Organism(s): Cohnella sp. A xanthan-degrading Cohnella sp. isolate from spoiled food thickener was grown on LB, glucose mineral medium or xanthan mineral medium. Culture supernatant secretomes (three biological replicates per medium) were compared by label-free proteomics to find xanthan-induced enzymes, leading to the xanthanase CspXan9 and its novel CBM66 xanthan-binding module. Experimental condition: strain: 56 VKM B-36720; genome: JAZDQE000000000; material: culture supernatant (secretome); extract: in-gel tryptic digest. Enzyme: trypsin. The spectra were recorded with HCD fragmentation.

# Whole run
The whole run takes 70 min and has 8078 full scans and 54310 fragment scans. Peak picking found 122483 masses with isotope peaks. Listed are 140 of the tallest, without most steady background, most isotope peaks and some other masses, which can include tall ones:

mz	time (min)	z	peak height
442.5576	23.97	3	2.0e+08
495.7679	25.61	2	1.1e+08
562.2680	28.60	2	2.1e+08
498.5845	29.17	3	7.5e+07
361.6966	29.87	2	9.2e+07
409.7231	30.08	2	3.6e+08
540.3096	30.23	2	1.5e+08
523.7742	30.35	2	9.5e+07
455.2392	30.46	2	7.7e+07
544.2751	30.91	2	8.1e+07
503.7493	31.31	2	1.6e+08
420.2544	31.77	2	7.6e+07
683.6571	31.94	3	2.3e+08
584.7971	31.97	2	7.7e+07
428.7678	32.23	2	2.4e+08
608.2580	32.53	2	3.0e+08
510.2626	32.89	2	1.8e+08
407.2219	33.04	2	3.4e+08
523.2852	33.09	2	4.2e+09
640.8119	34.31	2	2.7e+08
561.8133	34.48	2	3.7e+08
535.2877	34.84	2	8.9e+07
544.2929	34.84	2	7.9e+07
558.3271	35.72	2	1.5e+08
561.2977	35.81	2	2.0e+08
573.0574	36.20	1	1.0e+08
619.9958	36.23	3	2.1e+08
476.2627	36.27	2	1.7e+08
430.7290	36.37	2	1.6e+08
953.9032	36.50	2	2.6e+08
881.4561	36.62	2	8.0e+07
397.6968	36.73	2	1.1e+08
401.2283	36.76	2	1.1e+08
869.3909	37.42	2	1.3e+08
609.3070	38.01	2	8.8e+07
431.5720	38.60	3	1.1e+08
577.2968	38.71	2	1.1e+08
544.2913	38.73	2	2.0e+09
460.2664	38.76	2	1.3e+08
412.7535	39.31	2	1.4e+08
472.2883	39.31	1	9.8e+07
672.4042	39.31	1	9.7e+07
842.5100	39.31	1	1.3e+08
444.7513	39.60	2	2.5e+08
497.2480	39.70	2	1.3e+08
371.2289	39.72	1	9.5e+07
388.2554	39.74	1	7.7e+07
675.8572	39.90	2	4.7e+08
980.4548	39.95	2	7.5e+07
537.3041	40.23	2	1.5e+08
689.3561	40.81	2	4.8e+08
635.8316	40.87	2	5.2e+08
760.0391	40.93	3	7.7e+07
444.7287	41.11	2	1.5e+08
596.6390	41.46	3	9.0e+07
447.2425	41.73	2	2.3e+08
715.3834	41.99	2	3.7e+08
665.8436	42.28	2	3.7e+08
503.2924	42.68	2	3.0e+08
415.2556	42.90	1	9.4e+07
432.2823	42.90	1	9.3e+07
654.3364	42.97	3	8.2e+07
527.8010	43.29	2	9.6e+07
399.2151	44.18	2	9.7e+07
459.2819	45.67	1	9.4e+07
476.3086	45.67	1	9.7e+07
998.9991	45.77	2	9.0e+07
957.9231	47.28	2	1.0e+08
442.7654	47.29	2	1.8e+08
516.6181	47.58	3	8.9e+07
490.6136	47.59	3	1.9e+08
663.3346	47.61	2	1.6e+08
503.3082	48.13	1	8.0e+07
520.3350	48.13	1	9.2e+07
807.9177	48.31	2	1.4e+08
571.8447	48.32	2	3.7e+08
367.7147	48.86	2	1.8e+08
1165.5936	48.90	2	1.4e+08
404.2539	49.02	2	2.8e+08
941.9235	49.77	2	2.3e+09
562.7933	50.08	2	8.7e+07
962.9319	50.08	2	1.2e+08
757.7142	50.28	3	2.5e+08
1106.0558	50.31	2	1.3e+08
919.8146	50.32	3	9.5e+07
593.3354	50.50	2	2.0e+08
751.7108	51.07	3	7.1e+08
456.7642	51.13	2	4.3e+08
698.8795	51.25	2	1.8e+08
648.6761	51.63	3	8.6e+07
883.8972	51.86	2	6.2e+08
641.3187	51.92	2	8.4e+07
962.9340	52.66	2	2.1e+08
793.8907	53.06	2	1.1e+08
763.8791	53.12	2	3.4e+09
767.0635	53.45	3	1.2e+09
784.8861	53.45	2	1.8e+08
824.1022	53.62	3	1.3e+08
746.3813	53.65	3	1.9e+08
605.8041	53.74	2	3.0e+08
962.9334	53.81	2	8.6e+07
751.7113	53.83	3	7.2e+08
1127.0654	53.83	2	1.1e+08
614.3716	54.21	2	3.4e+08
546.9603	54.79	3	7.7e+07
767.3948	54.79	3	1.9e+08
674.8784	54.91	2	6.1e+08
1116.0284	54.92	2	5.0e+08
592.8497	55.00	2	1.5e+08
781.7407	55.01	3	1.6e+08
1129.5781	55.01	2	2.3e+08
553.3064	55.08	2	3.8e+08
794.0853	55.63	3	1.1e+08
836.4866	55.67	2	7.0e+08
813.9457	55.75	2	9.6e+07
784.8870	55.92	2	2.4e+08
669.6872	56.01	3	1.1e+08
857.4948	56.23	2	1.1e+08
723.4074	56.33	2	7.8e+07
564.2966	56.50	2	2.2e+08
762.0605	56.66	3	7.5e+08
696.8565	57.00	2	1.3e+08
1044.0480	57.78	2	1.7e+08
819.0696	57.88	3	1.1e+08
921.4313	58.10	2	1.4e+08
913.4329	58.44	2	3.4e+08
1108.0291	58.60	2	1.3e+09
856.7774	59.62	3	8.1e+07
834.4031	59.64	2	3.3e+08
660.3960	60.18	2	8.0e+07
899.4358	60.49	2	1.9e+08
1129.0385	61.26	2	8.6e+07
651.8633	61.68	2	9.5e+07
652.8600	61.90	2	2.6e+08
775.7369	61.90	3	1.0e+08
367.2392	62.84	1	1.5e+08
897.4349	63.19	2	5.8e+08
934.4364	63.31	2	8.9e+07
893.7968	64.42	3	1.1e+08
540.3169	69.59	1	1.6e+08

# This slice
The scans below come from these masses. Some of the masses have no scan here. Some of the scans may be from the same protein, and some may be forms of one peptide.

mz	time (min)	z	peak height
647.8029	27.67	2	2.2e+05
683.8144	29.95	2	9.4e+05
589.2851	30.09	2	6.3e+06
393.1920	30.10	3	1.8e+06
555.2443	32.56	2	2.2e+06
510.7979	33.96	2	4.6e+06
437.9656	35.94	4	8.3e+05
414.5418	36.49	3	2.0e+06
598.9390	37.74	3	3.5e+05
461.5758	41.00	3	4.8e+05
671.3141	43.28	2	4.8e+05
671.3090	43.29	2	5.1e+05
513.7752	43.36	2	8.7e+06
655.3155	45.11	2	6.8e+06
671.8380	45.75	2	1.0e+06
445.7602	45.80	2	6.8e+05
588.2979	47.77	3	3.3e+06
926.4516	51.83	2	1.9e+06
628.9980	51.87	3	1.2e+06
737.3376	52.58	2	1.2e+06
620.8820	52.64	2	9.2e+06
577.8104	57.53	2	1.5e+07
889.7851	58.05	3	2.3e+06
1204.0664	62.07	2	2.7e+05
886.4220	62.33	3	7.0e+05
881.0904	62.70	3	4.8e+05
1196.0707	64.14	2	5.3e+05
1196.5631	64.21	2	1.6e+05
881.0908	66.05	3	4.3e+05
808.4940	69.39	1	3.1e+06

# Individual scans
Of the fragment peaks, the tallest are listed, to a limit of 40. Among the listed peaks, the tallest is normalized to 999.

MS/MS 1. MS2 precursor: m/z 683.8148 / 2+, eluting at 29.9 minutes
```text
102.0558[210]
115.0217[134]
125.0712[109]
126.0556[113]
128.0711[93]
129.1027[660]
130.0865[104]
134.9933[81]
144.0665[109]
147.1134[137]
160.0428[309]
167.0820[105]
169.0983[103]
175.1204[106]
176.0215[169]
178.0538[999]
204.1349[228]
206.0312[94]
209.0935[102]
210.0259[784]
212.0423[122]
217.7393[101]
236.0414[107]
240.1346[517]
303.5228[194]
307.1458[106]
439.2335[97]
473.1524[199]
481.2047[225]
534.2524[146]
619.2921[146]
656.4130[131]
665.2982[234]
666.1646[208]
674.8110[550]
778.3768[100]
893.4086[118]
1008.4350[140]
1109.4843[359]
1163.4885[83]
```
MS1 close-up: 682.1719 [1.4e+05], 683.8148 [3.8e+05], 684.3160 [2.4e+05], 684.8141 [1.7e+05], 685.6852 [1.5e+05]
Marked peaks:
ion	m/z
y(1)	147.1134
y(2)	204.1349
y(5)	534.2524
y(6)	665.2982
y(7)	778.3768
y(8)	893.4086
y(9)	1008.4350
y(10)	1109.4843
y(11)++	619.2921
b(10)	1163.4885
y(1)-H2O	129.1027
y(1)-NH3	130.0865
b(2)-H2O	240.1346
a(1)	102.0558
prec-H2O++	674.8110
Potential peptides:
- EKTDDLMNTDGK	0.99
Protein: 6-phosphogluconate dehydrogenase, decarboxylating (gndA, A0ABT6TKZ3, Cohnella hashimotonis)

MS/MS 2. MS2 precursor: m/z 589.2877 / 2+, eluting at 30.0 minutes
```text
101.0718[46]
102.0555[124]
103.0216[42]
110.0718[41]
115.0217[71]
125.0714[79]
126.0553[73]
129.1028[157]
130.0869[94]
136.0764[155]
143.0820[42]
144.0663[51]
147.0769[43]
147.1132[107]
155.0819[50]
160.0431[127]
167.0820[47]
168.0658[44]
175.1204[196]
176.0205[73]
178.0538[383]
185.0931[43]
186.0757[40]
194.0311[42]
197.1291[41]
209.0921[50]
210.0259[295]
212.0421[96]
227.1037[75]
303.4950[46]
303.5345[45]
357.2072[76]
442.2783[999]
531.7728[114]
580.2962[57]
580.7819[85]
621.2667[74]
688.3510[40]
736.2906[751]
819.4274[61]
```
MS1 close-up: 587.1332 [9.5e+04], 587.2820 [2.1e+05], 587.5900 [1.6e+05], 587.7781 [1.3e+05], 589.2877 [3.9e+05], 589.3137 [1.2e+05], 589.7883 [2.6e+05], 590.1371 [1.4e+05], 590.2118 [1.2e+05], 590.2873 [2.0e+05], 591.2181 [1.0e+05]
Marked peaks:
ion	m/z
y(1)	175.1204
y(4)	442.2783
y(6)++	357.2072
y(9)++	531.7728
b(5)	621.2667
b(6)	736.2906
internal PG	155.0819
immonium Y	136.0764
Potential peptides:
- DAYDRDPGLR	0.95
Protein: 6-phosphogluconate dehydrogenase, decarboxylating (gndA, A0ABT6TKZ3, Cohnella hashimotonis)

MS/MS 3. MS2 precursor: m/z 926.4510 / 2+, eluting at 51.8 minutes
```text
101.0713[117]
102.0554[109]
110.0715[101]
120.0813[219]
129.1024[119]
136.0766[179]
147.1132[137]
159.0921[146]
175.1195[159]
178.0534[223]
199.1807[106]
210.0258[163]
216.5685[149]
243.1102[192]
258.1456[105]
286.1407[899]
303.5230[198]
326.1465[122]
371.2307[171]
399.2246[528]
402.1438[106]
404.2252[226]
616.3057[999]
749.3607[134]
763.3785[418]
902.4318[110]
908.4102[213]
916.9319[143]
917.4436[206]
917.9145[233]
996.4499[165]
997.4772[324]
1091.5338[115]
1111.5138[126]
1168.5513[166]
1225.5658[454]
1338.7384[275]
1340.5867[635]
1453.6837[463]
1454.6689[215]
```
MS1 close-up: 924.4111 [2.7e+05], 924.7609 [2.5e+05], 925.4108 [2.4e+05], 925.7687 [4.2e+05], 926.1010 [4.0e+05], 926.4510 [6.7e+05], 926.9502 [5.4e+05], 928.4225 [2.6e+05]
Marked peaks:
ion	m/z
y(1)	175.1195
y(3)	404.2252
y(5)	616.3057
y(6)	763.3785
y(8)	997.4772
y(9)	1111.5138
y(10)	1168.5513
y(11)	1225.5658
y(12)	1340.5867
y(13)	1453.6837
b(3)	286.1407
b(4)	399.2246
a(3)	258.1456
a(4)	371.2307
prec-H2O++	917.4436
internal GNA	243.1102
immonium Q	101.0713
immonium F	120.0813
immonium Y	136.0766
Potential peptides:
- GDIIIDGGNAYFPDTQR	0.65
- GDILIDGGNAYFPDTQR	0.30
Protein: 6-phosphogluconate dehydrogenase, decarboxylating (gndA, A0ABT6TKZ3, Cohnella hashimotonis)

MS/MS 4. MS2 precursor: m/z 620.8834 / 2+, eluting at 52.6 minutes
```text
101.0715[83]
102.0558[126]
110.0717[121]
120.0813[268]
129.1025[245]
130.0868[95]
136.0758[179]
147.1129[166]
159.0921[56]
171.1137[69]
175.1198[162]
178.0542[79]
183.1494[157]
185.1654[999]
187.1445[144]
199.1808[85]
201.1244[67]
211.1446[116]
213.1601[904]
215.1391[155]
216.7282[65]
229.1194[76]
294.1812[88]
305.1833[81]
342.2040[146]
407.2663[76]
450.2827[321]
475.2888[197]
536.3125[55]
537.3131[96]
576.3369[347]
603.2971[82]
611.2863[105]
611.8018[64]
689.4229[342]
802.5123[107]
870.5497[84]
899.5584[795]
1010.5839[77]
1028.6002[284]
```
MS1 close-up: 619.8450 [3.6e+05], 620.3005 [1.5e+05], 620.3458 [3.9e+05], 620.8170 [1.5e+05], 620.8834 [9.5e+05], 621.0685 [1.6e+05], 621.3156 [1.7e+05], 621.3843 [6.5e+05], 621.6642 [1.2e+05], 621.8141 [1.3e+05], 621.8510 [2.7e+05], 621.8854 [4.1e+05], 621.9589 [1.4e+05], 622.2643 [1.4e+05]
Marked peaks:
ion	m/z
y(1)	147.1129
y(3)	305.1833
y(5)	475.2888
y(6)	576.3369
y(7)	689.4229
y(8)	802.5123
y(9)	899.5584
y(9)++	450.2827
y(10)	1028.6002
b(2)	213.1601
b(3)	342.2040
y(1)-H2O	129.1025
y(1)-NH3	130.0868
y(2)-NH3	201.1244
y(10)-H2O	1010.5839
a(2)	185.1654
internal GI	171.1137
internal PI-CO	183.1494
internal LT-CO	187.1445
internal PI	211.1446
internal LT	215.1391
internal VE	229.1194
immonium E	102.0558
Potential peptides:
- LVEPILTGISAK	0.99
Protein: 6-phosphogluconate dehydrogenase, decarboxylating (gndA, A0ABT6TKZ3, Cohnella hashimotonis)

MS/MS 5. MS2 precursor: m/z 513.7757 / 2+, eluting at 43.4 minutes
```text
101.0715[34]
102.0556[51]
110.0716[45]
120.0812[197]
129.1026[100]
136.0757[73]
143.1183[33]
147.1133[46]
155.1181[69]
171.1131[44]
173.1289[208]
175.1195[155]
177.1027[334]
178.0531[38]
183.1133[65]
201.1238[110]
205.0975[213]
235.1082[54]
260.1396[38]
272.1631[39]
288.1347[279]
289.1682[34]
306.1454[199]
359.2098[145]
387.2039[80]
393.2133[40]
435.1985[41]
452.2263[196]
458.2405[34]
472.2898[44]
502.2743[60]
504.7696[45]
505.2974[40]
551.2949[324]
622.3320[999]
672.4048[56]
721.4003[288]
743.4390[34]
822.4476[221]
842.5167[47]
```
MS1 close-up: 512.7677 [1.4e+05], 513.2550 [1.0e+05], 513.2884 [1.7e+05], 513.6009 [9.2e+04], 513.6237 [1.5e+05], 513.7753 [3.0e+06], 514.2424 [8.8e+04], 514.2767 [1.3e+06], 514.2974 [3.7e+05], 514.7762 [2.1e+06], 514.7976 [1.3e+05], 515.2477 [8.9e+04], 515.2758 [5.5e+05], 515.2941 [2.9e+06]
Marked peaks:
ion	m/z
y(1)	175.1195
y(3)	452.2263
y(4)	551.2949
y(5)	622.3320
y(6)	721.4003
y(7)	822.4476
b(2)	205.0975
b(3)	306.1454
y(3)-NH3	435.1985
b(3)-H2O	288.1347
b(4)-H2O	387.2039
b(5)-H2O	458.2405
a(2)	177.1027
prec-H2O++	504.7696
internal VA-CO	143.1183
internal VA	171.1131
internal TV-CO	173.1289
internal TV-H2O	183.1133
internal TV	201.1238
internal TVA	272.1631
immonium F	120.0812
immonium Y	136.0757
Potential peptides:
- GFTVAVYNR	0.99
Protein: 6-phosphogluconate dehydrogenase, decarboxylating (gndA, A0ABT6TKZ3, Cohnella hashimotonis)

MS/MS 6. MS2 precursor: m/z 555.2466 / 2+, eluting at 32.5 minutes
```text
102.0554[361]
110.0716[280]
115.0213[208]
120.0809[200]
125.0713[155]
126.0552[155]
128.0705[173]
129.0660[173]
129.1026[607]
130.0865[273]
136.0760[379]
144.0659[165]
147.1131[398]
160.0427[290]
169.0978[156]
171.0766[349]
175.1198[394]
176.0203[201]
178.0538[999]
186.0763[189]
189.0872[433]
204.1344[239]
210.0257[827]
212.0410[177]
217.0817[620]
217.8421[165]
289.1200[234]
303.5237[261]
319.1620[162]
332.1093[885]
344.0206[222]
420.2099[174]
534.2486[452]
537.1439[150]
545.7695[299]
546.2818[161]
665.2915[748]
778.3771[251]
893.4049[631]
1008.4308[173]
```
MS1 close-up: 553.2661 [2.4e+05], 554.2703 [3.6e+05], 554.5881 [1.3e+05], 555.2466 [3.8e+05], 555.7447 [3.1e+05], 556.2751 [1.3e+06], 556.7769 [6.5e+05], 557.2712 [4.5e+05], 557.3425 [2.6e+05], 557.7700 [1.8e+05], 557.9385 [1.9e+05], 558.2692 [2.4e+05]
Compared with scan 1, the neutral mass is about 257.14 Da lighter. The peaks in common include that scan's y(1), y(2), y(5), y(6), y(7), y(8) and y(9).
Marked peaks:
ion	m/z
y(1)	147.1131
y(2)	204.1344
y(3)	319.1620
y(4)	420.2099
y(5)	534.2486
y(6)	665.2915
y(7)	778.3771
y(8)	893.4049
y(9)	1008.4308
b(2)	217.0817
b(3)	332.1093
y(1)-H2O	129.1026
y(1)-NH3	130.0865
a(2)	189.0872
Potential peptides:
- TDDLMNTDGK	0.99
Protein: 6-phosphogluconate dehydrogenase, decarboxylating (gndA, A0ABT6TKZ3, Cohnella hashimotonis)

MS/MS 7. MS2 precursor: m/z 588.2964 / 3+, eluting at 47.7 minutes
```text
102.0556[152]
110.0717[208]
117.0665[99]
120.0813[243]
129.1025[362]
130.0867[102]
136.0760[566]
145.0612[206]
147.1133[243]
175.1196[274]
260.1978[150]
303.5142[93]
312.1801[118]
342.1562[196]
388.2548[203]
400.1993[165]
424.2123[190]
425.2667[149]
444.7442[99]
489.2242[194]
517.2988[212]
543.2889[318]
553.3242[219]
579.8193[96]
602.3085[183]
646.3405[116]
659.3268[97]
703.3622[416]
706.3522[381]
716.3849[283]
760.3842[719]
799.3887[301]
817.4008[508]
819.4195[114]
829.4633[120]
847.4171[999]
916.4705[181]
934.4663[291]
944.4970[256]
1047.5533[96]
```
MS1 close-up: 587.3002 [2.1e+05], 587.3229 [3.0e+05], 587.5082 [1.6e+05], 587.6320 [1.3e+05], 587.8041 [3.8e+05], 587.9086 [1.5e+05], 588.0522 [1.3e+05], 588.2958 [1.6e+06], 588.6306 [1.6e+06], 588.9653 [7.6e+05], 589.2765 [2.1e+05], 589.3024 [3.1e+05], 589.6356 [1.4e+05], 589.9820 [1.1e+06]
Marked peaks:
ion	m/z
y(1)	147.1133
y(2)	260.1978
y(4)	388.2548
y(5)	517.2988
y(6)	646.3405
y(7)	703.3622
y(9)	847.4171
y(9)++	424.2123
b(3)	342.1562
b(4)	489.2242
b(5)	602.3085
b(6)	659.3268
b(7)	760.3842
b(8)	817.4008
b(9)	916.4705
y(1)-H2O	129.1025
y(1)-NH3	130.0867
b(8)-H2O	799.3887
b(8)-H2O++	400.1993
internal SG-CO	117.0665
internal SG	145.0612
immonium E	102.0556
immonium H	110.0717
immonium F	120.0813
Potential peptides:
- GFHFIGTGVSGGEEGALK	0.99
Protein: 6-phosphogluconate dehydrogenase, decarboxylating (gndA, A0ABT6TKZ3, Cohnella hashimotonis)

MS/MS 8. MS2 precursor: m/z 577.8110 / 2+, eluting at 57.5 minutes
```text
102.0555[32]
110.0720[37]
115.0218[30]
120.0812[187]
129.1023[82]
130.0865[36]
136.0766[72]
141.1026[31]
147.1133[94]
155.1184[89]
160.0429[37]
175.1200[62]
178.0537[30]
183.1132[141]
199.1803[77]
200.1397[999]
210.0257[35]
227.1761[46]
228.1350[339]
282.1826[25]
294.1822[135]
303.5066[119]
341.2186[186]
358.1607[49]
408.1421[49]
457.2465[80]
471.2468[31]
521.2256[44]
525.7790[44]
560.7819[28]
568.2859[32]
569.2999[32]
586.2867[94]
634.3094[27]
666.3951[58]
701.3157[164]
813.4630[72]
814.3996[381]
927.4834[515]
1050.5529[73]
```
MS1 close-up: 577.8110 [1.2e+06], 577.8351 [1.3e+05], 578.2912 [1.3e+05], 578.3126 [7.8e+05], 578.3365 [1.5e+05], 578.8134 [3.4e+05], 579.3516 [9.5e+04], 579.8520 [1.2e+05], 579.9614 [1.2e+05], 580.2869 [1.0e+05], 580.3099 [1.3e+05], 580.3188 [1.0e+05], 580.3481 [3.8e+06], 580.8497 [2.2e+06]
Marked peaks:
ion	m/z
y(1)	147.1133
y(2)	294.1822
y(3)	457.2465
y(4)	586.2867
y(5)	701.3157
y(6)	814.3996
y(7)	927.4834
b(2)	228.1350
b(3)	341.2186
y(1)-H2O	129.1023
y(1)-NH3	130.0865
a(2)	200.1397
prec-NH3++	569.2999
internal LL-CO	199.1803
internal LL	227.1761
internal LDE	358.1607
internal DEY	408.1421
internal LLDE	471.2468
internal LDEY	521.2256
immonium E	102.0555
immonium F	120.0812
immonium Y	136.0766
Potential peptides:
- NLLLDEYFK	0.99
Protein: 6-phosphogluconate dehydrogenase, decarboxylating (gndA, A0ABT6TKZ3, Cohnella hashimotonis)

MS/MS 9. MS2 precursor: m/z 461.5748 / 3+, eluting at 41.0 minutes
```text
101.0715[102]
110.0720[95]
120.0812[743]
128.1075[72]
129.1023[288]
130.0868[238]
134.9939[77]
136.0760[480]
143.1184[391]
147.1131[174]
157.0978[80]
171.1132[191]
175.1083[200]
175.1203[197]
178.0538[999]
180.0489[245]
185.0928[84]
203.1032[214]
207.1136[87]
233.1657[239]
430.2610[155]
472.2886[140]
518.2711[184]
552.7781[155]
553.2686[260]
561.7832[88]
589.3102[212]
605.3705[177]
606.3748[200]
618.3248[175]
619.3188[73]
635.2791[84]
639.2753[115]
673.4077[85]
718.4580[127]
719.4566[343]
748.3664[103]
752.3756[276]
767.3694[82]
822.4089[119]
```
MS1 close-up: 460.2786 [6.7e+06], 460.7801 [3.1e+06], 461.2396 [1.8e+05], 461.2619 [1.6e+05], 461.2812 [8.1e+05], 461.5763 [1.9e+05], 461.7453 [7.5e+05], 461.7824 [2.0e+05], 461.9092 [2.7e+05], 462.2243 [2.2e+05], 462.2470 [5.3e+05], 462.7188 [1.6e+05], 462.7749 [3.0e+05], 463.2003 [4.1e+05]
Marked peaks:
ion	m/z
y(1)	175.1203
y(5)	639.2753
y(6)	767.3694
y(9)++	561.7832
y(10)++	618.3248
y(9)-H2O++	552.7781
y(9)-NH3++	553.2686
a(2)	233.1657
immonium Q	101.0715
immonium F	120.0812
immonium Y	136.0760
Potential peptides:
- FLQNIKDAYDR	0.99
Protein: 6-phosphogluconate dehydrogenase, decarboxylating (gndA, A0ABT6TKZ3, Cohnella hashimotonis)

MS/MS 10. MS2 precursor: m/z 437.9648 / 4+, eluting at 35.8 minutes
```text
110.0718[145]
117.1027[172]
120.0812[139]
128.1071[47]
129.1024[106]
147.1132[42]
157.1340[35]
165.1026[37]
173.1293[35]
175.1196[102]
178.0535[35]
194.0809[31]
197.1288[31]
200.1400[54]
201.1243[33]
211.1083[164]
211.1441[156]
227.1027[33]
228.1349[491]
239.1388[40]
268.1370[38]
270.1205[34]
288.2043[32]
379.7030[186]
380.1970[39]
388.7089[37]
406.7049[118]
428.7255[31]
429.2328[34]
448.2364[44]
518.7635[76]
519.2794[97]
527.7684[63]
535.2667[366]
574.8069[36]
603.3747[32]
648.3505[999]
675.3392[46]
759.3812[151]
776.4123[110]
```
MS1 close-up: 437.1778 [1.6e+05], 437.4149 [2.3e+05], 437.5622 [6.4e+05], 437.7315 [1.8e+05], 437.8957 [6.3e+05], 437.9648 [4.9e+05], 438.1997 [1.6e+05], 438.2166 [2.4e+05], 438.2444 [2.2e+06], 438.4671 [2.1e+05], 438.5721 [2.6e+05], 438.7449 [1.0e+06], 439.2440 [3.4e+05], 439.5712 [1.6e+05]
Marked peaks: nothing assigned
Potential peptides: no reliable match

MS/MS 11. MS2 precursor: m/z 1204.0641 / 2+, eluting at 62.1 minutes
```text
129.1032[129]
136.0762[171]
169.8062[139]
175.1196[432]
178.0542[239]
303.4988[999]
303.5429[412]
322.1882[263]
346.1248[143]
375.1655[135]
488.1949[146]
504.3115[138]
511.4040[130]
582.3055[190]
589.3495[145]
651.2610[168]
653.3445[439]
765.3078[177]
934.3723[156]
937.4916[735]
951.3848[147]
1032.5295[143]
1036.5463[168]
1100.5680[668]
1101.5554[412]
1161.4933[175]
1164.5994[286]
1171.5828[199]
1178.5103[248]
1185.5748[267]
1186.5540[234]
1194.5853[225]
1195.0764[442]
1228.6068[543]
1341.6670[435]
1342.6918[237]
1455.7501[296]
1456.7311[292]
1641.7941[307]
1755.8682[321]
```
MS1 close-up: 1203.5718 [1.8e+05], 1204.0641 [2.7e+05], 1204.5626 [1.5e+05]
Marked peaks:
ion	m/z
y(1)	175.1196
y(2)	322.1882
y(4)	582.3055
y(5)	653.3445
y(8)	937.4916
y(9)	1100.5680
y(10)	1228.6068
y(12)	1455.7501
y(13)	1641.7941
b(5)	488.1949
b(6)	651.2610
y(5)-CH4SO	589.3495
b(8)-H2O	934.3723
b(10)-H2O	1161.4933
internal SEE	346.1248
immonium Y	136.0762
Potential peptides:
- AASEEYDWNLQYGNIAM[+15.9949]IFR	0.99
Protein: 6-phosphogluconate dehydrogenase, decarboxylating (gndA, A0ABT6TKZ3, Cohnella hashimotonis)

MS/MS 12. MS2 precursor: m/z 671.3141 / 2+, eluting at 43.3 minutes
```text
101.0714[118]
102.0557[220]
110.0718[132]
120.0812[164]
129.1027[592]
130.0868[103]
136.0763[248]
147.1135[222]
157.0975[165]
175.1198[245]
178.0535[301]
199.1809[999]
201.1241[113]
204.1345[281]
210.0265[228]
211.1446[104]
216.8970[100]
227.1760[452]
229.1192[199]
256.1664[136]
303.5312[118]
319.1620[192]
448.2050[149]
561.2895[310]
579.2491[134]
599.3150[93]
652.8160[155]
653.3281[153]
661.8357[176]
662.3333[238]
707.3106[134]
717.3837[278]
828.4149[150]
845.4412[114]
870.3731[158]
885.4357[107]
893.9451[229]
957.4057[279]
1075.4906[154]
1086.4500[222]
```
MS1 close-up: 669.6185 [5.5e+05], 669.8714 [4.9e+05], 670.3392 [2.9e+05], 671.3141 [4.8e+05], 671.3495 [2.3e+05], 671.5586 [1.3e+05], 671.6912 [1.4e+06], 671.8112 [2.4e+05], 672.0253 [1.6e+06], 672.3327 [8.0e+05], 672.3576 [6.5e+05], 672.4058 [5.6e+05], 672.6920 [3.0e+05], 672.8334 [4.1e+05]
Marked peaks:
ion	m/z
y(1)	175.1198
y(4)	579.2491
y(5)	707.3106
y(6)	870.3731
y(7)	957.4057
y(8)	1086.4500
b(2)	157.0975
b(3)	256.1664
a(2)	129.1027
immonium Q	101.0714
immonium E	102.0557
immonium Y	136.0763
Potential peptides:
- GVVESYQDAW[+31.9898]R	0.85
- anything else	0.15
Protein: a variant or close relative of 6-phosphogluconate dehydrogenase, decarboxylating (gndA, A0ABT6TKZ3, Cohnella hashimotonis)

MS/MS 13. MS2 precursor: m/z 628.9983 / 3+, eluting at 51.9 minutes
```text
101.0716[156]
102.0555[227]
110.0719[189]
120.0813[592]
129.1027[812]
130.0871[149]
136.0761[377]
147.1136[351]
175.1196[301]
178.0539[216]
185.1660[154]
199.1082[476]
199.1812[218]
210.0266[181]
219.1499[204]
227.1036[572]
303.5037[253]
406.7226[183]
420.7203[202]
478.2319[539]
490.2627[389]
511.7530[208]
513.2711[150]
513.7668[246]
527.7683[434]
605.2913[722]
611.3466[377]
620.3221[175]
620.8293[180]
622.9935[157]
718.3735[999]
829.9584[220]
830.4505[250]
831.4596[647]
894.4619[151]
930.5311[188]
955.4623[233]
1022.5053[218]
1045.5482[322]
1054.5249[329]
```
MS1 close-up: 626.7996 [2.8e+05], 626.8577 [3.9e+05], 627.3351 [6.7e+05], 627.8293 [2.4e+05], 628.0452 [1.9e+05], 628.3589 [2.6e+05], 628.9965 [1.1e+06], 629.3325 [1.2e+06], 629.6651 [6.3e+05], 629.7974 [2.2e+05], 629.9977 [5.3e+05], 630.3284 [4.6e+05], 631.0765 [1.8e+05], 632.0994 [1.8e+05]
Marked peaks:
ion	m/z
y(1)	147.1136
y(5)	490.2627
y(6)	605.2913
y(7)	718.3735
y(8)	831.4596
y(9)	930.5311
y(10)	1045.5482
y(16)++	829.9584
y(17)++	894.4619
b(2)	227.1036
b(5)	513.2711
b(8)++	420.7203
b(9)	955.4623
b(9)++	478.2319
b(10)	1054.5249
b(10)++	527.7683
y(1)-H2O	129.1027
y(1)-NH3	130.0871
a(2)	199.1082
prec-H2O+++	622.9935
immonium Q	101.0716
immonium E	102.0555
Potential peptides:
- PETGKPMVDVILDSAGQK	0.99
Protein: 6-phosphogluconate dehydrogenase, decarboxylating (gndA, A0ABT6TKZ3, Cohnella hashimotonis)

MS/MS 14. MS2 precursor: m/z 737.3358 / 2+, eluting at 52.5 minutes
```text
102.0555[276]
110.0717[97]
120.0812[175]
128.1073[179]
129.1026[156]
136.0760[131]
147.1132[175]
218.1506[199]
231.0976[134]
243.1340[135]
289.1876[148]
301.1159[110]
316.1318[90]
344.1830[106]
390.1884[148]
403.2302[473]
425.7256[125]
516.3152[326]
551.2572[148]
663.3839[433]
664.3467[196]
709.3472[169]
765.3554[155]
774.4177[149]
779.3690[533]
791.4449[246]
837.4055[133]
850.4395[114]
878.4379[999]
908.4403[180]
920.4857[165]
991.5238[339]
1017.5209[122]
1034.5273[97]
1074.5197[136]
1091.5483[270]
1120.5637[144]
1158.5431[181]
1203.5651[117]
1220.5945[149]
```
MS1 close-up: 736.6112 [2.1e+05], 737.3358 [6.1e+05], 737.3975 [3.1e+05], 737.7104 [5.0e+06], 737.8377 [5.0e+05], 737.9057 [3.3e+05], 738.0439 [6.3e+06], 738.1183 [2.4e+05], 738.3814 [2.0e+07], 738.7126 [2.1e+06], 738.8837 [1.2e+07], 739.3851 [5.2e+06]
Marked peaks:
ion	m/z
y(6)	709.3472
y(7)	837.4055
y(8)	908.4403
y(10)	1158.5431
b(2)	316.1318
a(1)	128.1073
immonium F	120.0812
immonium Y	136.0760
Potential peptides:
- [+42.0106]-IC[+57.0215]SYAQGFAQMR	0.40
- anything else	0.60
Protein: 6-phosphogluconate dehydrogenase, decarboxylating (gndA, A0ABT6TKZ3, Cohnella hashimotonis), if the peptide is right

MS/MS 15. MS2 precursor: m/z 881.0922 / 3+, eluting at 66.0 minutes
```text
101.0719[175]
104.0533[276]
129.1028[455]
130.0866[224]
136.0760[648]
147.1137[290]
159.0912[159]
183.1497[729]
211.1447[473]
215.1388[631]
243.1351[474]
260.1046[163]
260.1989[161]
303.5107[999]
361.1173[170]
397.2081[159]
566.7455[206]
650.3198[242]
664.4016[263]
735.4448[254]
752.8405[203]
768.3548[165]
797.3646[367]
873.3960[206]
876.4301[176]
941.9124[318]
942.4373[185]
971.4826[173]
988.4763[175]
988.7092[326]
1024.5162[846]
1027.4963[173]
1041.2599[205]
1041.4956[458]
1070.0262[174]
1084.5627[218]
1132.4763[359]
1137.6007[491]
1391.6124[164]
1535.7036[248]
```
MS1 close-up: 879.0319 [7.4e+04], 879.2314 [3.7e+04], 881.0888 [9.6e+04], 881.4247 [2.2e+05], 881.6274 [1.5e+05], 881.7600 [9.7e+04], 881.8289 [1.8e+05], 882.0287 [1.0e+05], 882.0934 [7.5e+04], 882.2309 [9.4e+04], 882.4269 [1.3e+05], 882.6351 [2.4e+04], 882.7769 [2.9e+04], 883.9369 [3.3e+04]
Marked peaks:
ion	m/z
y(1)	147.1137
y(2)	260.1989
y(5)	664.4016
y(6)	735.4448
y(8)	1024.5162
y(9)	1137.6007
b(7)	797.3646
b(10)	1132.4763
b(10)++	566.7455
b(13)++	752.8405
y(1)-H2O	129.1028
y(1)-NH3	130.0866
b(6)-H2O	650.3198
internal C[+57.0215]EA	361.1173
immonium Q	101.0719
immonium M	104.0533
immonium Y	136.0760
Potential peptides:
- M[+15.9949]VHNGIEYGDMQLIC[+57.0215]EAYQLLK	0.90
Protein: 6-phosphogluconate dehydrogenase, decarboxylating (gndA, A0ABT6TKZ3, Cohnella hashimotonis)

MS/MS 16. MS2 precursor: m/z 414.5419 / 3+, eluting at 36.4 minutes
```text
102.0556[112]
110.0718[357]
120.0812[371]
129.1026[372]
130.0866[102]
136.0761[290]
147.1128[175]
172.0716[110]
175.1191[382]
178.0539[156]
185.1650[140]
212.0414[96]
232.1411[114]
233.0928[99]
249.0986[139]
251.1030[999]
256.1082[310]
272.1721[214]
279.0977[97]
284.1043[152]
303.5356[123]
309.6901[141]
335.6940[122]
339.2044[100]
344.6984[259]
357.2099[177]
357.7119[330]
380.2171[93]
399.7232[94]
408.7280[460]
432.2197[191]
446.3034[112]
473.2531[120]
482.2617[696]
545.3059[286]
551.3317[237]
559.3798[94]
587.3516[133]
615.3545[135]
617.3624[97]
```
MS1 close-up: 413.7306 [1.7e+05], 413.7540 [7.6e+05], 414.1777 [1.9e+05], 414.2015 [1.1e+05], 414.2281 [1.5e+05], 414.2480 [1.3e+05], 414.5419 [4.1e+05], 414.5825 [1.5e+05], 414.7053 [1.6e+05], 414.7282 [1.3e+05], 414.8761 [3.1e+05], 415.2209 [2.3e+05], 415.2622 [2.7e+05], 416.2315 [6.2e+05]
Marked peaks:
ion	m/z
y(1)	175.1191
y(4)	551.3317
y(5)++	344.6984
y(6)++	380.2171
y(7)++	408.7280
y(8)++	482.2617
b(2)	279.0977
y(5)-H2O++	335.6940
y(7)-H2O++	399.7232
y(8)-H2O++	473.2531
a(2)	251.1030
immonium H	110.0718
immonium F	120.0812
immonium Y	136.0761
Potential peptides:
- DYFGAHTFKR	0.99
Protein: 6-phosphogluconate dehydrogenase, decarboxylating (gndA, A0ABT6TKZ3, Cohnella hashimotonis)

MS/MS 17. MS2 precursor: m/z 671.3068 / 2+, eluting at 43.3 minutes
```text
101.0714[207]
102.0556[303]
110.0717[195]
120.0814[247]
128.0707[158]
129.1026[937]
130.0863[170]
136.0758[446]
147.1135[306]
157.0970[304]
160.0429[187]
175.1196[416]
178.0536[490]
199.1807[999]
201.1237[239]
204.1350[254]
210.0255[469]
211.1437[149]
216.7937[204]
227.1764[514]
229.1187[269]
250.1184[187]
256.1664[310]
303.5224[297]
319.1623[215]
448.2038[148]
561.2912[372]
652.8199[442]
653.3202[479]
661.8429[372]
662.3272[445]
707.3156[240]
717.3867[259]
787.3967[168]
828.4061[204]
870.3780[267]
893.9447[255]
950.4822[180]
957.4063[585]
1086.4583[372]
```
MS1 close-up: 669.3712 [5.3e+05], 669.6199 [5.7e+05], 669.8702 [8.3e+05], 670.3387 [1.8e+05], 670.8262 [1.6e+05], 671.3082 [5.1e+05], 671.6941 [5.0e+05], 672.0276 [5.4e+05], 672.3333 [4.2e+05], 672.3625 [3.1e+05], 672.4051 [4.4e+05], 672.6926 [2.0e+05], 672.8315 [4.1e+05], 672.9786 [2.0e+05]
The same precursor as scan 12 and at about the same time. The peaks in common include scan 12's b(2), b(3), y(1), y(5), y(6), y(7) and y(8).
Marked peaks:
ion	m/z
y(1)	175.1196
y(5)	707.3156
y(6)	870.3780
y(7)	957.4063
y(8)	1086.4583
b(2)	157.0970
b(3)	256.1664
a(2)	129.1026
immonium Q	101.0714
immonium E	102.0556
immonium Y	136.0758
Potential peptides:
- GVVESYQDAW[+31.9898]R	0.85
- anything else	0.15
Protein: a variant or close relative of 6-phosphogluconate dehydrogenase, decarboxylating (gndA, A0ABT6TKZ3, Cohnella hashimotonis)

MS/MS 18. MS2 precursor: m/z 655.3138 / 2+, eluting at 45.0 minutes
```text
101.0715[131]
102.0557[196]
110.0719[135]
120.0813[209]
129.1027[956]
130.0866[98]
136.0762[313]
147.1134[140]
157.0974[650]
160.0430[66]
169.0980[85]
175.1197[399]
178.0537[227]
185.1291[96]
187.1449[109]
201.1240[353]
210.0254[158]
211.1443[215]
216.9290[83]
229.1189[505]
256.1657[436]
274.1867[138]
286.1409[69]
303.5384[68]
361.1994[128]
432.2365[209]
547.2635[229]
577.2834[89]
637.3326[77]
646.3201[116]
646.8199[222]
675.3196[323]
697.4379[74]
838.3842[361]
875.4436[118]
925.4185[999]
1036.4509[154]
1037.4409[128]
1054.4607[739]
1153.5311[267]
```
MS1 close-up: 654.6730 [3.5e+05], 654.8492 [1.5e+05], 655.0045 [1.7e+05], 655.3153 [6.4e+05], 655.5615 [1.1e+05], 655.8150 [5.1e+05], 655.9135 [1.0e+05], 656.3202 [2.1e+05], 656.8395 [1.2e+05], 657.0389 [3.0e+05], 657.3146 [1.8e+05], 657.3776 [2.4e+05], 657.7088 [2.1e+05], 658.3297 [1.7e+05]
Compared with scan 17, the neutral mass is about 31.99 Da lighter. Shared peaks include scan 17's b(2), b(3) and y(1). Moved by the same mass: scan 17's y(5) to 675.3196, y(6) to 838.3842, y(7) to 925.4185, y(8) to 1054.4607.
Marked peaks:
ion	m/z
y(1)	175.1197
y(2)	361.1994
y(3)	432.2365
y(4)	547.2635
y(5)	675.3196
y(6)	838.3842
y(7)	925.4185
y(8)	1054.4607
y(9)	1153.5311
b(2)	157.0974
b(3)	256.1657
y(8)-H2O	1036.4509
y(8)-NH3	1037.4409
a(2)	129.1027
internal VE-CO	201.1240
internal VE	229.1189
immonium Q	101.0715
immonium E	102.0557
immonium Y	136.0762
Potential peptides:
- GVVESYQDAWR	0.99
Protein: a variant or close relative of 6-phosphogluconate dehydrogenase, decarboxylating (gndA, A0ABT6TKZ3, Cohnella hashimotonis)

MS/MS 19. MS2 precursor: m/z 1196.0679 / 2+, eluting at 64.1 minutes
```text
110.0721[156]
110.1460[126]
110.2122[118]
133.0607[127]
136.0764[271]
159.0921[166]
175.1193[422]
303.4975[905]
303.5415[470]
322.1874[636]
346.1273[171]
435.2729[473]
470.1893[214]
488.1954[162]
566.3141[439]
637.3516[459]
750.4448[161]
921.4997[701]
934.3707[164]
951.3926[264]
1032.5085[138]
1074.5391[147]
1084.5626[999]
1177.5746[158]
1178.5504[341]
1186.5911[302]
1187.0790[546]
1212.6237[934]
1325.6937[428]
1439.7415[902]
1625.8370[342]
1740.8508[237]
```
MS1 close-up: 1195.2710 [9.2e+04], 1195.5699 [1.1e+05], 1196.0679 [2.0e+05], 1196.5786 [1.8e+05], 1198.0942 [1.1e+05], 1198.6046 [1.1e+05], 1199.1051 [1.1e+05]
Compared with scan 11, this peptide measures about 15.99 Da lighter. The peaks in common include that scan's b(5), y(1) and y(2). Shifted by that mass: scan 11's y(4) to 566.3141, y(5) to 637.3516, y(8) to 921.4997, y(9) to 1084.5626, y(10) to 1212.6237.
Marked peaks:
ion	m/z
y(1)	175.1193
y(2)	322.1874
y(3)	435.2729
y(4)	566.3141
y(5)	637.3516
y(6)	750.4448
y(8)	921.4997
y(9)	1084.5626
y(10)	1212.6237
y(11)	1325.6937
y(12)	1439.7415
y(13)	1625.8370
y(14)	1740.8508
b(5)	488.1954
b(5)-H2O	470.1893
b(8)-H2O	934.3707
internal SEE	346.1273
immonium Y	136.0764
immonium W	159.0921
Potential peptides:
- AASEEYDWNLQYGNIAMIFR	0.99
Protein: 6-phosphogluconate dehydrogenase, decarboxylating (gndA, A0ABT6TKZ3, Cohnella hashimotonis)

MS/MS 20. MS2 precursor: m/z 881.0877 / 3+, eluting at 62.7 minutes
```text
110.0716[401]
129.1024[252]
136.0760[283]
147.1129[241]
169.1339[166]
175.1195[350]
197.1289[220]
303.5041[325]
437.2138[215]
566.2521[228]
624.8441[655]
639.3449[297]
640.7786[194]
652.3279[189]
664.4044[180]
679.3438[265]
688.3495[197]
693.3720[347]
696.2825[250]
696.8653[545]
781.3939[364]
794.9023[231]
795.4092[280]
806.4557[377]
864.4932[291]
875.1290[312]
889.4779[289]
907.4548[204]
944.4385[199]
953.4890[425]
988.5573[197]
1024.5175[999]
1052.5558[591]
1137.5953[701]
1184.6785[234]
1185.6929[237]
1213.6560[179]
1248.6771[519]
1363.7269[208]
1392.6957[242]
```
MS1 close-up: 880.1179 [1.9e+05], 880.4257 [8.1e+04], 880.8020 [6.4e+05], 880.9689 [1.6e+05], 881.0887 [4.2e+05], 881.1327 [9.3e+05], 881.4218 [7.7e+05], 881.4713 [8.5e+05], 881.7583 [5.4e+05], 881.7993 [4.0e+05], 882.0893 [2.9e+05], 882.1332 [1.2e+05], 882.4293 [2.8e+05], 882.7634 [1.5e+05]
The same precursor as scan 15, but 3 min earlier. A modification may sit on another residue here, which would move the fragments between the two sites. The peaks in common include scan 15's y(1), y(5), y(8) and y(9).
Marked peaks:
ion	m/z
y(1)	147.1129
y(5)	664.4044
y(7)	864.4932
y(8)	1024.5175
y(9)	1137.5953
b(6)	652.3279
b(8)	944.4385
b(12)++	696.2825
y(1)-H2O	129.1024
immonium H	110.0716
immonium Y	136.0760
Potential peptides:
- MVHNGIEYGDM[+15.9949]QLIC[+57.0215]EAYQLLK	0.90
Protein: 6-phosphogluconate dehydrogenase, decarboxylating (gndA, A0ABT6TKZ3, Cohnella hashimotonis)

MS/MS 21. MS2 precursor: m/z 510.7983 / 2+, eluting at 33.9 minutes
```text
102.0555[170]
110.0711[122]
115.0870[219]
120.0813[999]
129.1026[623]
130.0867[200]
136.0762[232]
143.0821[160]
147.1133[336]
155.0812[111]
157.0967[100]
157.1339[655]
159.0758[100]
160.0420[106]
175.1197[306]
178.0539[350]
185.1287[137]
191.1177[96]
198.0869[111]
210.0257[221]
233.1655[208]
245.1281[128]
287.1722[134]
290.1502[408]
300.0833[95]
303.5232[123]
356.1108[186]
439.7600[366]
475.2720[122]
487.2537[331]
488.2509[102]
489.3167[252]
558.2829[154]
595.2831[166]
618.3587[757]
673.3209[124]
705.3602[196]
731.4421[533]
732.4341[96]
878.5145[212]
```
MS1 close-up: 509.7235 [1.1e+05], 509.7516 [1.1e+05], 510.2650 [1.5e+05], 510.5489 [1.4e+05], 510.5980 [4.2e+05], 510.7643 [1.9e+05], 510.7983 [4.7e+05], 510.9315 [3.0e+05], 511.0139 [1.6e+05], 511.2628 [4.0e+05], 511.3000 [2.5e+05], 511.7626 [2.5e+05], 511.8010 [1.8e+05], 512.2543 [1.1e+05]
Marked peaks:
ion	m/z
y(1)	147.1133
y(4)	489.3167
y(5)	618.3587
y(6)	731.4421
y(7)	878.5145
y(7)++	439.7600
b(2)	143.0821
b(3)	290.1502
y(1)-H2O	129.1026
y(1)-NH3	130.0867
a(2)	115.0870
immonium E	102.0555
immonium F	120.0813
Potential peptides:
- AAFIESVRK	0.99
Protein: 6-phosphogluconate dehydrogenase, decarboxylating (gndA, A0ABT6TKZ3, Cohnella hashimotonis)

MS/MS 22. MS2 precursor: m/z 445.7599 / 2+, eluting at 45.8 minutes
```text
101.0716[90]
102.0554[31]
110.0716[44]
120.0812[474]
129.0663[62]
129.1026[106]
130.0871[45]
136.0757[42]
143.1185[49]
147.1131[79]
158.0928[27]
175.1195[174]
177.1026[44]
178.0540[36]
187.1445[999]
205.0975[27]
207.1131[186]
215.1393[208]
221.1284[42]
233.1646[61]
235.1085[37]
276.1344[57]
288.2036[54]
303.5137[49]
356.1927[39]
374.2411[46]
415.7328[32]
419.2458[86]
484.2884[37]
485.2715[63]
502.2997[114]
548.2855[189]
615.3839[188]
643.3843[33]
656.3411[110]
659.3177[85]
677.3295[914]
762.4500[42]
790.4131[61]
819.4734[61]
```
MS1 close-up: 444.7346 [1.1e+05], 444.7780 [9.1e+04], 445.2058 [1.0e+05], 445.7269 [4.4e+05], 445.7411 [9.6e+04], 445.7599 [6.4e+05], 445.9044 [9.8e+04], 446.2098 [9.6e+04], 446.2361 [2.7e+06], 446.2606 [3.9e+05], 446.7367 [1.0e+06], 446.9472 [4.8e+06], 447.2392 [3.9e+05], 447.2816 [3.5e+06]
Marked peaks:
ion	m/z
y(1)	147.1131
y(3)	374.2411
y(4)	502.2997
y(5)	615.3839
y(6)	762.4500
y(7)	819.4734
b(2)	129.0663
b(3)	276.1344
y(1)-H2O	129.1026
y(1)-NH3	130.0871
y(4)-H2O	484.2884
y(4)-NH3	485.2715
a(2)	101.0716
internal LQN	356.1927
immonium F	120.0812
Potential peptides:
- AGFLQNIK	0.99
Protein: a variant or close relative of 6-phosphogluconate dehydrogenase, decarboxylating (gndA, A0ABT6TKZ3, Cohnella hashimotonis)

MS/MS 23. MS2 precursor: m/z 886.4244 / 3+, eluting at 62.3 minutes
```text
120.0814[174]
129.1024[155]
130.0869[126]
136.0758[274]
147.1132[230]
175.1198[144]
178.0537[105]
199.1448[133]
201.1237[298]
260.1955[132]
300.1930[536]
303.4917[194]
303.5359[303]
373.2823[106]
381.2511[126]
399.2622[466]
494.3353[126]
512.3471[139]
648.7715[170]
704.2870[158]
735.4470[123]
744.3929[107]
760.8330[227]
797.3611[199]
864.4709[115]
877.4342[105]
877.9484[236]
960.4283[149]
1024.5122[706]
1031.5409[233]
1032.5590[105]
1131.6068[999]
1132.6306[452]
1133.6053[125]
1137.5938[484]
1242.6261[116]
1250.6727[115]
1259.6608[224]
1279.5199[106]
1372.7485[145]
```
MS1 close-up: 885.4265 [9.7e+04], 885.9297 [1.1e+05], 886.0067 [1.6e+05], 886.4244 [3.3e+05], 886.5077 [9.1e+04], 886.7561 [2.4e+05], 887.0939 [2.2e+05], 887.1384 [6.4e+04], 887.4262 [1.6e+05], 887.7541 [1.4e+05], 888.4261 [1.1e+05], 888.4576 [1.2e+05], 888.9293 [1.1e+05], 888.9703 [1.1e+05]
Against scan 15, this peptide measures about 16.00 Da heavier. Recurring here: scan 15's b(7), y(1), y(2), y(6), y(8) and y(9). Moved by the same mass, divided by the ion's charge: scan 15's b(13)++ to 760.8330.
Marked peaks:
ion	m/z
y(1)	147.1132
y(2)	260.1955
y(3)	373.2823
y(6)	735.4470
y(7)	864.4709
y(8)	1024.5122
y(9)	1137.5938
y(10)	1250.6727
b(7)	797.3611
b(8)	960.4283
b(11)	1279.5199
b(12)++	704.2870
b(13)++	760.8330
y(1)-H2O	129.1024
y(1)-NH3	130.0869
immonium Y	136.0758
Potential peptides:
- M[+15.9949]VHNGIEYGDM[+15.9949]QLIC[+57.0215]EAYQLLK	0.98
Protein: 6-phosphogluconate dehydrogenase, decarboxylating (gndA, A0ABT6TKZ3, Cohnella hashimotonis)

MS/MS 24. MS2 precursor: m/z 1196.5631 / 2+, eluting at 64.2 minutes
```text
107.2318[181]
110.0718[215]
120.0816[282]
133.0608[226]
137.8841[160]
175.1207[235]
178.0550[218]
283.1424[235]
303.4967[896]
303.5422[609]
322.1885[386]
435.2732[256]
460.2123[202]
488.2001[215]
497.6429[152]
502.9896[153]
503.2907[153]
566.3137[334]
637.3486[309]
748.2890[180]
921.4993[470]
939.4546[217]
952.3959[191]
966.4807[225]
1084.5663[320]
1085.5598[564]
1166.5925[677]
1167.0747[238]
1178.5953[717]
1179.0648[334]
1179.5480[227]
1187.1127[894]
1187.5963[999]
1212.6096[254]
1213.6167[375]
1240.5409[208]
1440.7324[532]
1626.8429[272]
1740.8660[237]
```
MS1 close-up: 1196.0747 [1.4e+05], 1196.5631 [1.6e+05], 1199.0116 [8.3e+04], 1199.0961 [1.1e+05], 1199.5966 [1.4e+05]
Marked peaks:
ion	m/z
y(1)	175.1207
y(2)	322.1885
y(3)	435.2732
y(4)	566.3137
y(5)	637.3486
y(8)	921.4993
y(9)	1084.5663
y(14)	1740.8660
b(5)	488.2001
b(7)-H2O	748.2890
immonium F	120.0816
Potential peptides:
- AASEEYDWNLQYGNIAMIFR via the M+1 peak	0.70
- AASEEYDWNLQ[+0.9840]YGNIAMIFR	0.20
- AASEEYDWN[+0.9840]LQYGNIAMIFR	0.05
Protein: 6-phosphogluconate dehydrogenase, decarboxylating (gndA, A0ABT6TKZ3, Cohnella hashimotonis)

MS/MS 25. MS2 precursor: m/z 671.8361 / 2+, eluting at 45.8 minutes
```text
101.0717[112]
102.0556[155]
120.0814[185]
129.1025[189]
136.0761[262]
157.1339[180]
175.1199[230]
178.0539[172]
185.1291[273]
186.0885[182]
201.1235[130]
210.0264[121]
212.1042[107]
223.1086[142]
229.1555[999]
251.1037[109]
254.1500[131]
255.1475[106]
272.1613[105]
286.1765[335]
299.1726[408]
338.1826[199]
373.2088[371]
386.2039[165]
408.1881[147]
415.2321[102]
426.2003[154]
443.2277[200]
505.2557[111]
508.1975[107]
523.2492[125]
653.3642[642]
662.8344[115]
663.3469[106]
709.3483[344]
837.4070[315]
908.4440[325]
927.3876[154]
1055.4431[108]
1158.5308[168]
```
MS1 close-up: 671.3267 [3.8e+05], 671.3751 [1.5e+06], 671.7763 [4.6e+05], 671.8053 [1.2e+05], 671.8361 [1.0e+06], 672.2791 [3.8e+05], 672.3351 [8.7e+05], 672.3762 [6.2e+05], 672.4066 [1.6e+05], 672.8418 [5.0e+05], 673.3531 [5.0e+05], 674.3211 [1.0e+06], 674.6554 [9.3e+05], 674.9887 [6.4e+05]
Marked peaks:
ion	m/z
y(1)	175.1199
y(4)	505.2557
y(6)	709.3483
y(7)	837.4070
y(8)	908.4440
y(10)	1158.5308
b(2)	185.1291
b(3)	272.1613
b(3)-H2O	254.1500
a(2)	157.1339
prec-H2O++	662.8344
immonium Q	101.0717
immonium F	120.0814
immonium Y	136.0761
Potential peptides:
- IASYAQGFAQMR	0.99
Protein: a variant or close relative of 6-phosphogluconate dehydrogenase, decarboxylating (gndA, A0ABT6TKZ3, Cohnella hashimotonis)

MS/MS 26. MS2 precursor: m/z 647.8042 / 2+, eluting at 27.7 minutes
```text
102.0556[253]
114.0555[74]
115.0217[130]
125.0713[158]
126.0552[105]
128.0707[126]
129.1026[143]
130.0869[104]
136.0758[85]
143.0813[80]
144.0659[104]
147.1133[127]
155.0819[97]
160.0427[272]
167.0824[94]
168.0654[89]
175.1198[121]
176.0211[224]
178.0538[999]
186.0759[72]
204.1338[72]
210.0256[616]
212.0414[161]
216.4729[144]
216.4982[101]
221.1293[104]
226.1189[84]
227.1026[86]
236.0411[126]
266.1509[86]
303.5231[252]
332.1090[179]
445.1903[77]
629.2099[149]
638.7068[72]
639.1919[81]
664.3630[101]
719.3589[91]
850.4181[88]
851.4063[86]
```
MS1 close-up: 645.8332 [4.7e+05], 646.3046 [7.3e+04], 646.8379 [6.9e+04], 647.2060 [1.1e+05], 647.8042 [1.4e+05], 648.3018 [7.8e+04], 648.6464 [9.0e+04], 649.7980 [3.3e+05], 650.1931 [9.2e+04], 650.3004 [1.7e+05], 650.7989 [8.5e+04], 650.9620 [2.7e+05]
Against scan 6, this peptide measures about 185.12 Da heavier. Shared peaks include scan 6's b(3), y(1) and y(2). Moved by the same mass: that scan's y(5) to 719.3589 (y(7) here), y(6) to 850.4181 (y(8) here).
Marked peaks:
ion	m/z
y(1)	147.1133
y(2)	204.1338
y(7)	719.3589
y(8)	850.4181
b(3)	332.1090
b(4)	445.1903
y(1)-H2O	129.1026
y(1)-NH3	130.0869
Potential peptides:
- TDDLMNTDGKGK	0.85
- anything else	0.15
Protein: 6-phosphogluconate dehydrogenase, decarboxylating (gndA, A0ABT6TKZ3, Cohnella hashimotonis)

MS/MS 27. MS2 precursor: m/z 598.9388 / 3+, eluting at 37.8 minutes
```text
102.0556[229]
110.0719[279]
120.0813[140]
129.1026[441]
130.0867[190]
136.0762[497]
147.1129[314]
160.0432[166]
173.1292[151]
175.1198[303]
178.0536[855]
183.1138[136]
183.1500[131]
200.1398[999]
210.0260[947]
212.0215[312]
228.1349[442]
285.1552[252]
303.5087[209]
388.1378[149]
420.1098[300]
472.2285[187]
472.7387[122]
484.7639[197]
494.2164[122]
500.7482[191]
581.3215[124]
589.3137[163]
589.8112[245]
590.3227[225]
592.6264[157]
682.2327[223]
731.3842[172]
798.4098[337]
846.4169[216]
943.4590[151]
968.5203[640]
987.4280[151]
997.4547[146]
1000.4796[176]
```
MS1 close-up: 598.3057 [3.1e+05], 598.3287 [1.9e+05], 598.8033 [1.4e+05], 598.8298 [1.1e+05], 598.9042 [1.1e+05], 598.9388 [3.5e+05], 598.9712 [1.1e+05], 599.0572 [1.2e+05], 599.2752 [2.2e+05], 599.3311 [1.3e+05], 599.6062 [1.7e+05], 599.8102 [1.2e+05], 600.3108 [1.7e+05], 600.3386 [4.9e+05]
Marked peaks:
ion	m/z
y(1)	147.1129
y(7)	731.3842
y(8)	846.4169
y(9)	943.4590
y(9)++	472.2285
y(10)	1000.4796
y(10)++	500.7482
b(5)	682.2327
y(1)-H2O	129.1026
y(1)-NH3	130.0867
immonium H	110.0719
immonium Y	136.0762
Potential peptides:
- PC[+57.0215]C[+57.0215]TYIGPDGAGHYVK	0.90
Protein: 6-phosphogluconate dehydrogenase, decarboxylating (gndA, A0ABT6TKZ3, Cohnella hashimotonis)

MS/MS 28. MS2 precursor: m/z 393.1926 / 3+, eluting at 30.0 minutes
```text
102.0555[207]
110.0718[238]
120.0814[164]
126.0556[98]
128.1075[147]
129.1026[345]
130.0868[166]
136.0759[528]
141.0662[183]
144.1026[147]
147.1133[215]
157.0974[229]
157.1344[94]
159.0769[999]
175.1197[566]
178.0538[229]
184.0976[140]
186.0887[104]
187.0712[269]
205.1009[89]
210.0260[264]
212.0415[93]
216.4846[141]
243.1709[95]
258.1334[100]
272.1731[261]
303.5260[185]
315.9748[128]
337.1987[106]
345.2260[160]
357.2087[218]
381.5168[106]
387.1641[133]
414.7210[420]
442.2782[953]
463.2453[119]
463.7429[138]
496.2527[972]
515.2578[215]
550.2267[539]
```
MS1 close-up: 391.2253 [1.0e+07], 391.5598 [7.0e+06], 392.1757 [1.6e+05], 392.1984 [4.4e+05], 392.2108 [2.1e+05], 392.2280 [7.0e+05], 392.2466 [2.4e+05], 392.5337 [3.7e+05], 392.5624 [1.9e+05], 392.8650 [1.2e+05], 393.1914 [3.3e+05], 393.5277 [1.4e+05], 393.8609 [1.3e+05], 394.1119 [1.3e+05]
The same neutral mass as scan 2, in a different charge state and at about the same time. Shared peaks include that scan's y(1), y(4) and y(6)++.
Marked peaks:
ion	m/z
y(1)	175.1197
y(3)	345.2260
y(4)	442.2782
y(6)++	357.2087
y(7)++	414.7210
y(8)++	496.2527
b(2)	187.0712
a(2)	159.0769
internal DRD	387.1641
internal YDRD	550.2267
immonium Y	136.0759
Potential peptides:
- DAYDRDPGLR	0.99
Protein: 6-phosphogluconate dehydrogenase, decarboxylating (gndA, A0ABT6TKZ3, Cohnella hashimotonis)

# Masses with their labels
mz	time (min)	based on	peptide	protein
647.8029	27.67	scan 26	TDDLMNTDGKGK	gndA
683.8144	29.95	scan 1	EKTDDLMNTDGK	gndA
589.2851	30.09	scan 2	DAYDRDPGLR	gndA
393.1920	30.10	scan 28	DAYDRDPGLR	gndA
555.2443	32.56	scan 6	TDDLMNTDGK	gndA
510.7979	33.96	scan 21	AAFIESVRK	gndA
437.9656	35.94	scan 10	unassigned	-
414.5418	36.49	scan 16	DYFGAHTFKR	gndA
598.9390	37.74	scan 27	PC[+57.0215]C[+57.0215]TYIGPDGAGHYVK	gndA
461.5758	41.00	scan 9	FLQNIKDAYDR	gndA
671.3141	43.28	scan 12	GVVESYQDAW[+31.9898]R	a variant or close relative of gndA
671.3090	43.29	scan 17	GVVESYQDAW[+31.9898]R	a variant or close relative of gndA
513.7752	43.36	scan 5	GFTVAVYNR	gndA
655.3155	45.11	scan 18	GVVESYQDAWR	a variant or close relative of gndA
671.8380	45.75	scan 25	IASYAQGFAQMR	a variant or close relative of gndA
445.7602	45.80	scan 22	AGFLQNIK	a variant or close relative of gndA
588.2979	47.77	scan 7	GFHFIGTGVSGGEEGALK	gndA
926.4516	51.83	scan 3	GDIIIDGGNAYFPDTQR (I or L uncertain)	gndA
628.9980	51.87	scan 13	PETGKPMVDVILDSAGQK	gndA
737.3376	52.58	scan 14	[+42.0106]-IC[+57.0215]SYAQGFAQMR (only a guess)	gndA, if the peptide is right
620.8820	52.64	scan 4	LVEPILTGISAK	gndA
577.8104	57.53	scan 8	NLLLDEYFK	gndA
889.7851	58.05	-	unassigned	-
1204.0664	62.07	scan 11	AASEEYDWNLQYGNIAM[+15.9949]IFR	gndA
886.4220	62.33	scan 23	M[+15.9949]VHNGIEYGDM[+15.9949]QLIC[+57.0215]EAYQLLK	gndA
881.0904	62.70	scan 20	MVHNGIEYGDM[+15.9949]QLIC[+57.0215]EAYQLLK	gndA
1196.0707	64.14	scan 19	AASEEYDWNLQYGNIAMIFR	gndA
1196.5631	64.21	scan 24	AASEEYDWNLQYGNIAMIFR via the M+1 peak (uncertain)	gndA
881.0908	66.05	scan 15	M[+15.9949]VHNGIEYGDMQLIC[+57.0215]EAYQLLK	gndA
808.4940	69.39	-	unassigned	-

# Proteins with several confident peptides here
- Scans 1, 2, 3, 4, 5, 6, 7, 8, 9, 11, 12, 13, 15, 16, 17, 18, 19, 20, 21, 22, 23, 24, 25, 26, 27 and 28: 19 peptides of 6-phosphogluconate dehydrogenase, decarboxylating (gndA, A0ABT6TKZ3, Cohnella hashimotonis) or of its close relatives. Scan 14 may belong here too.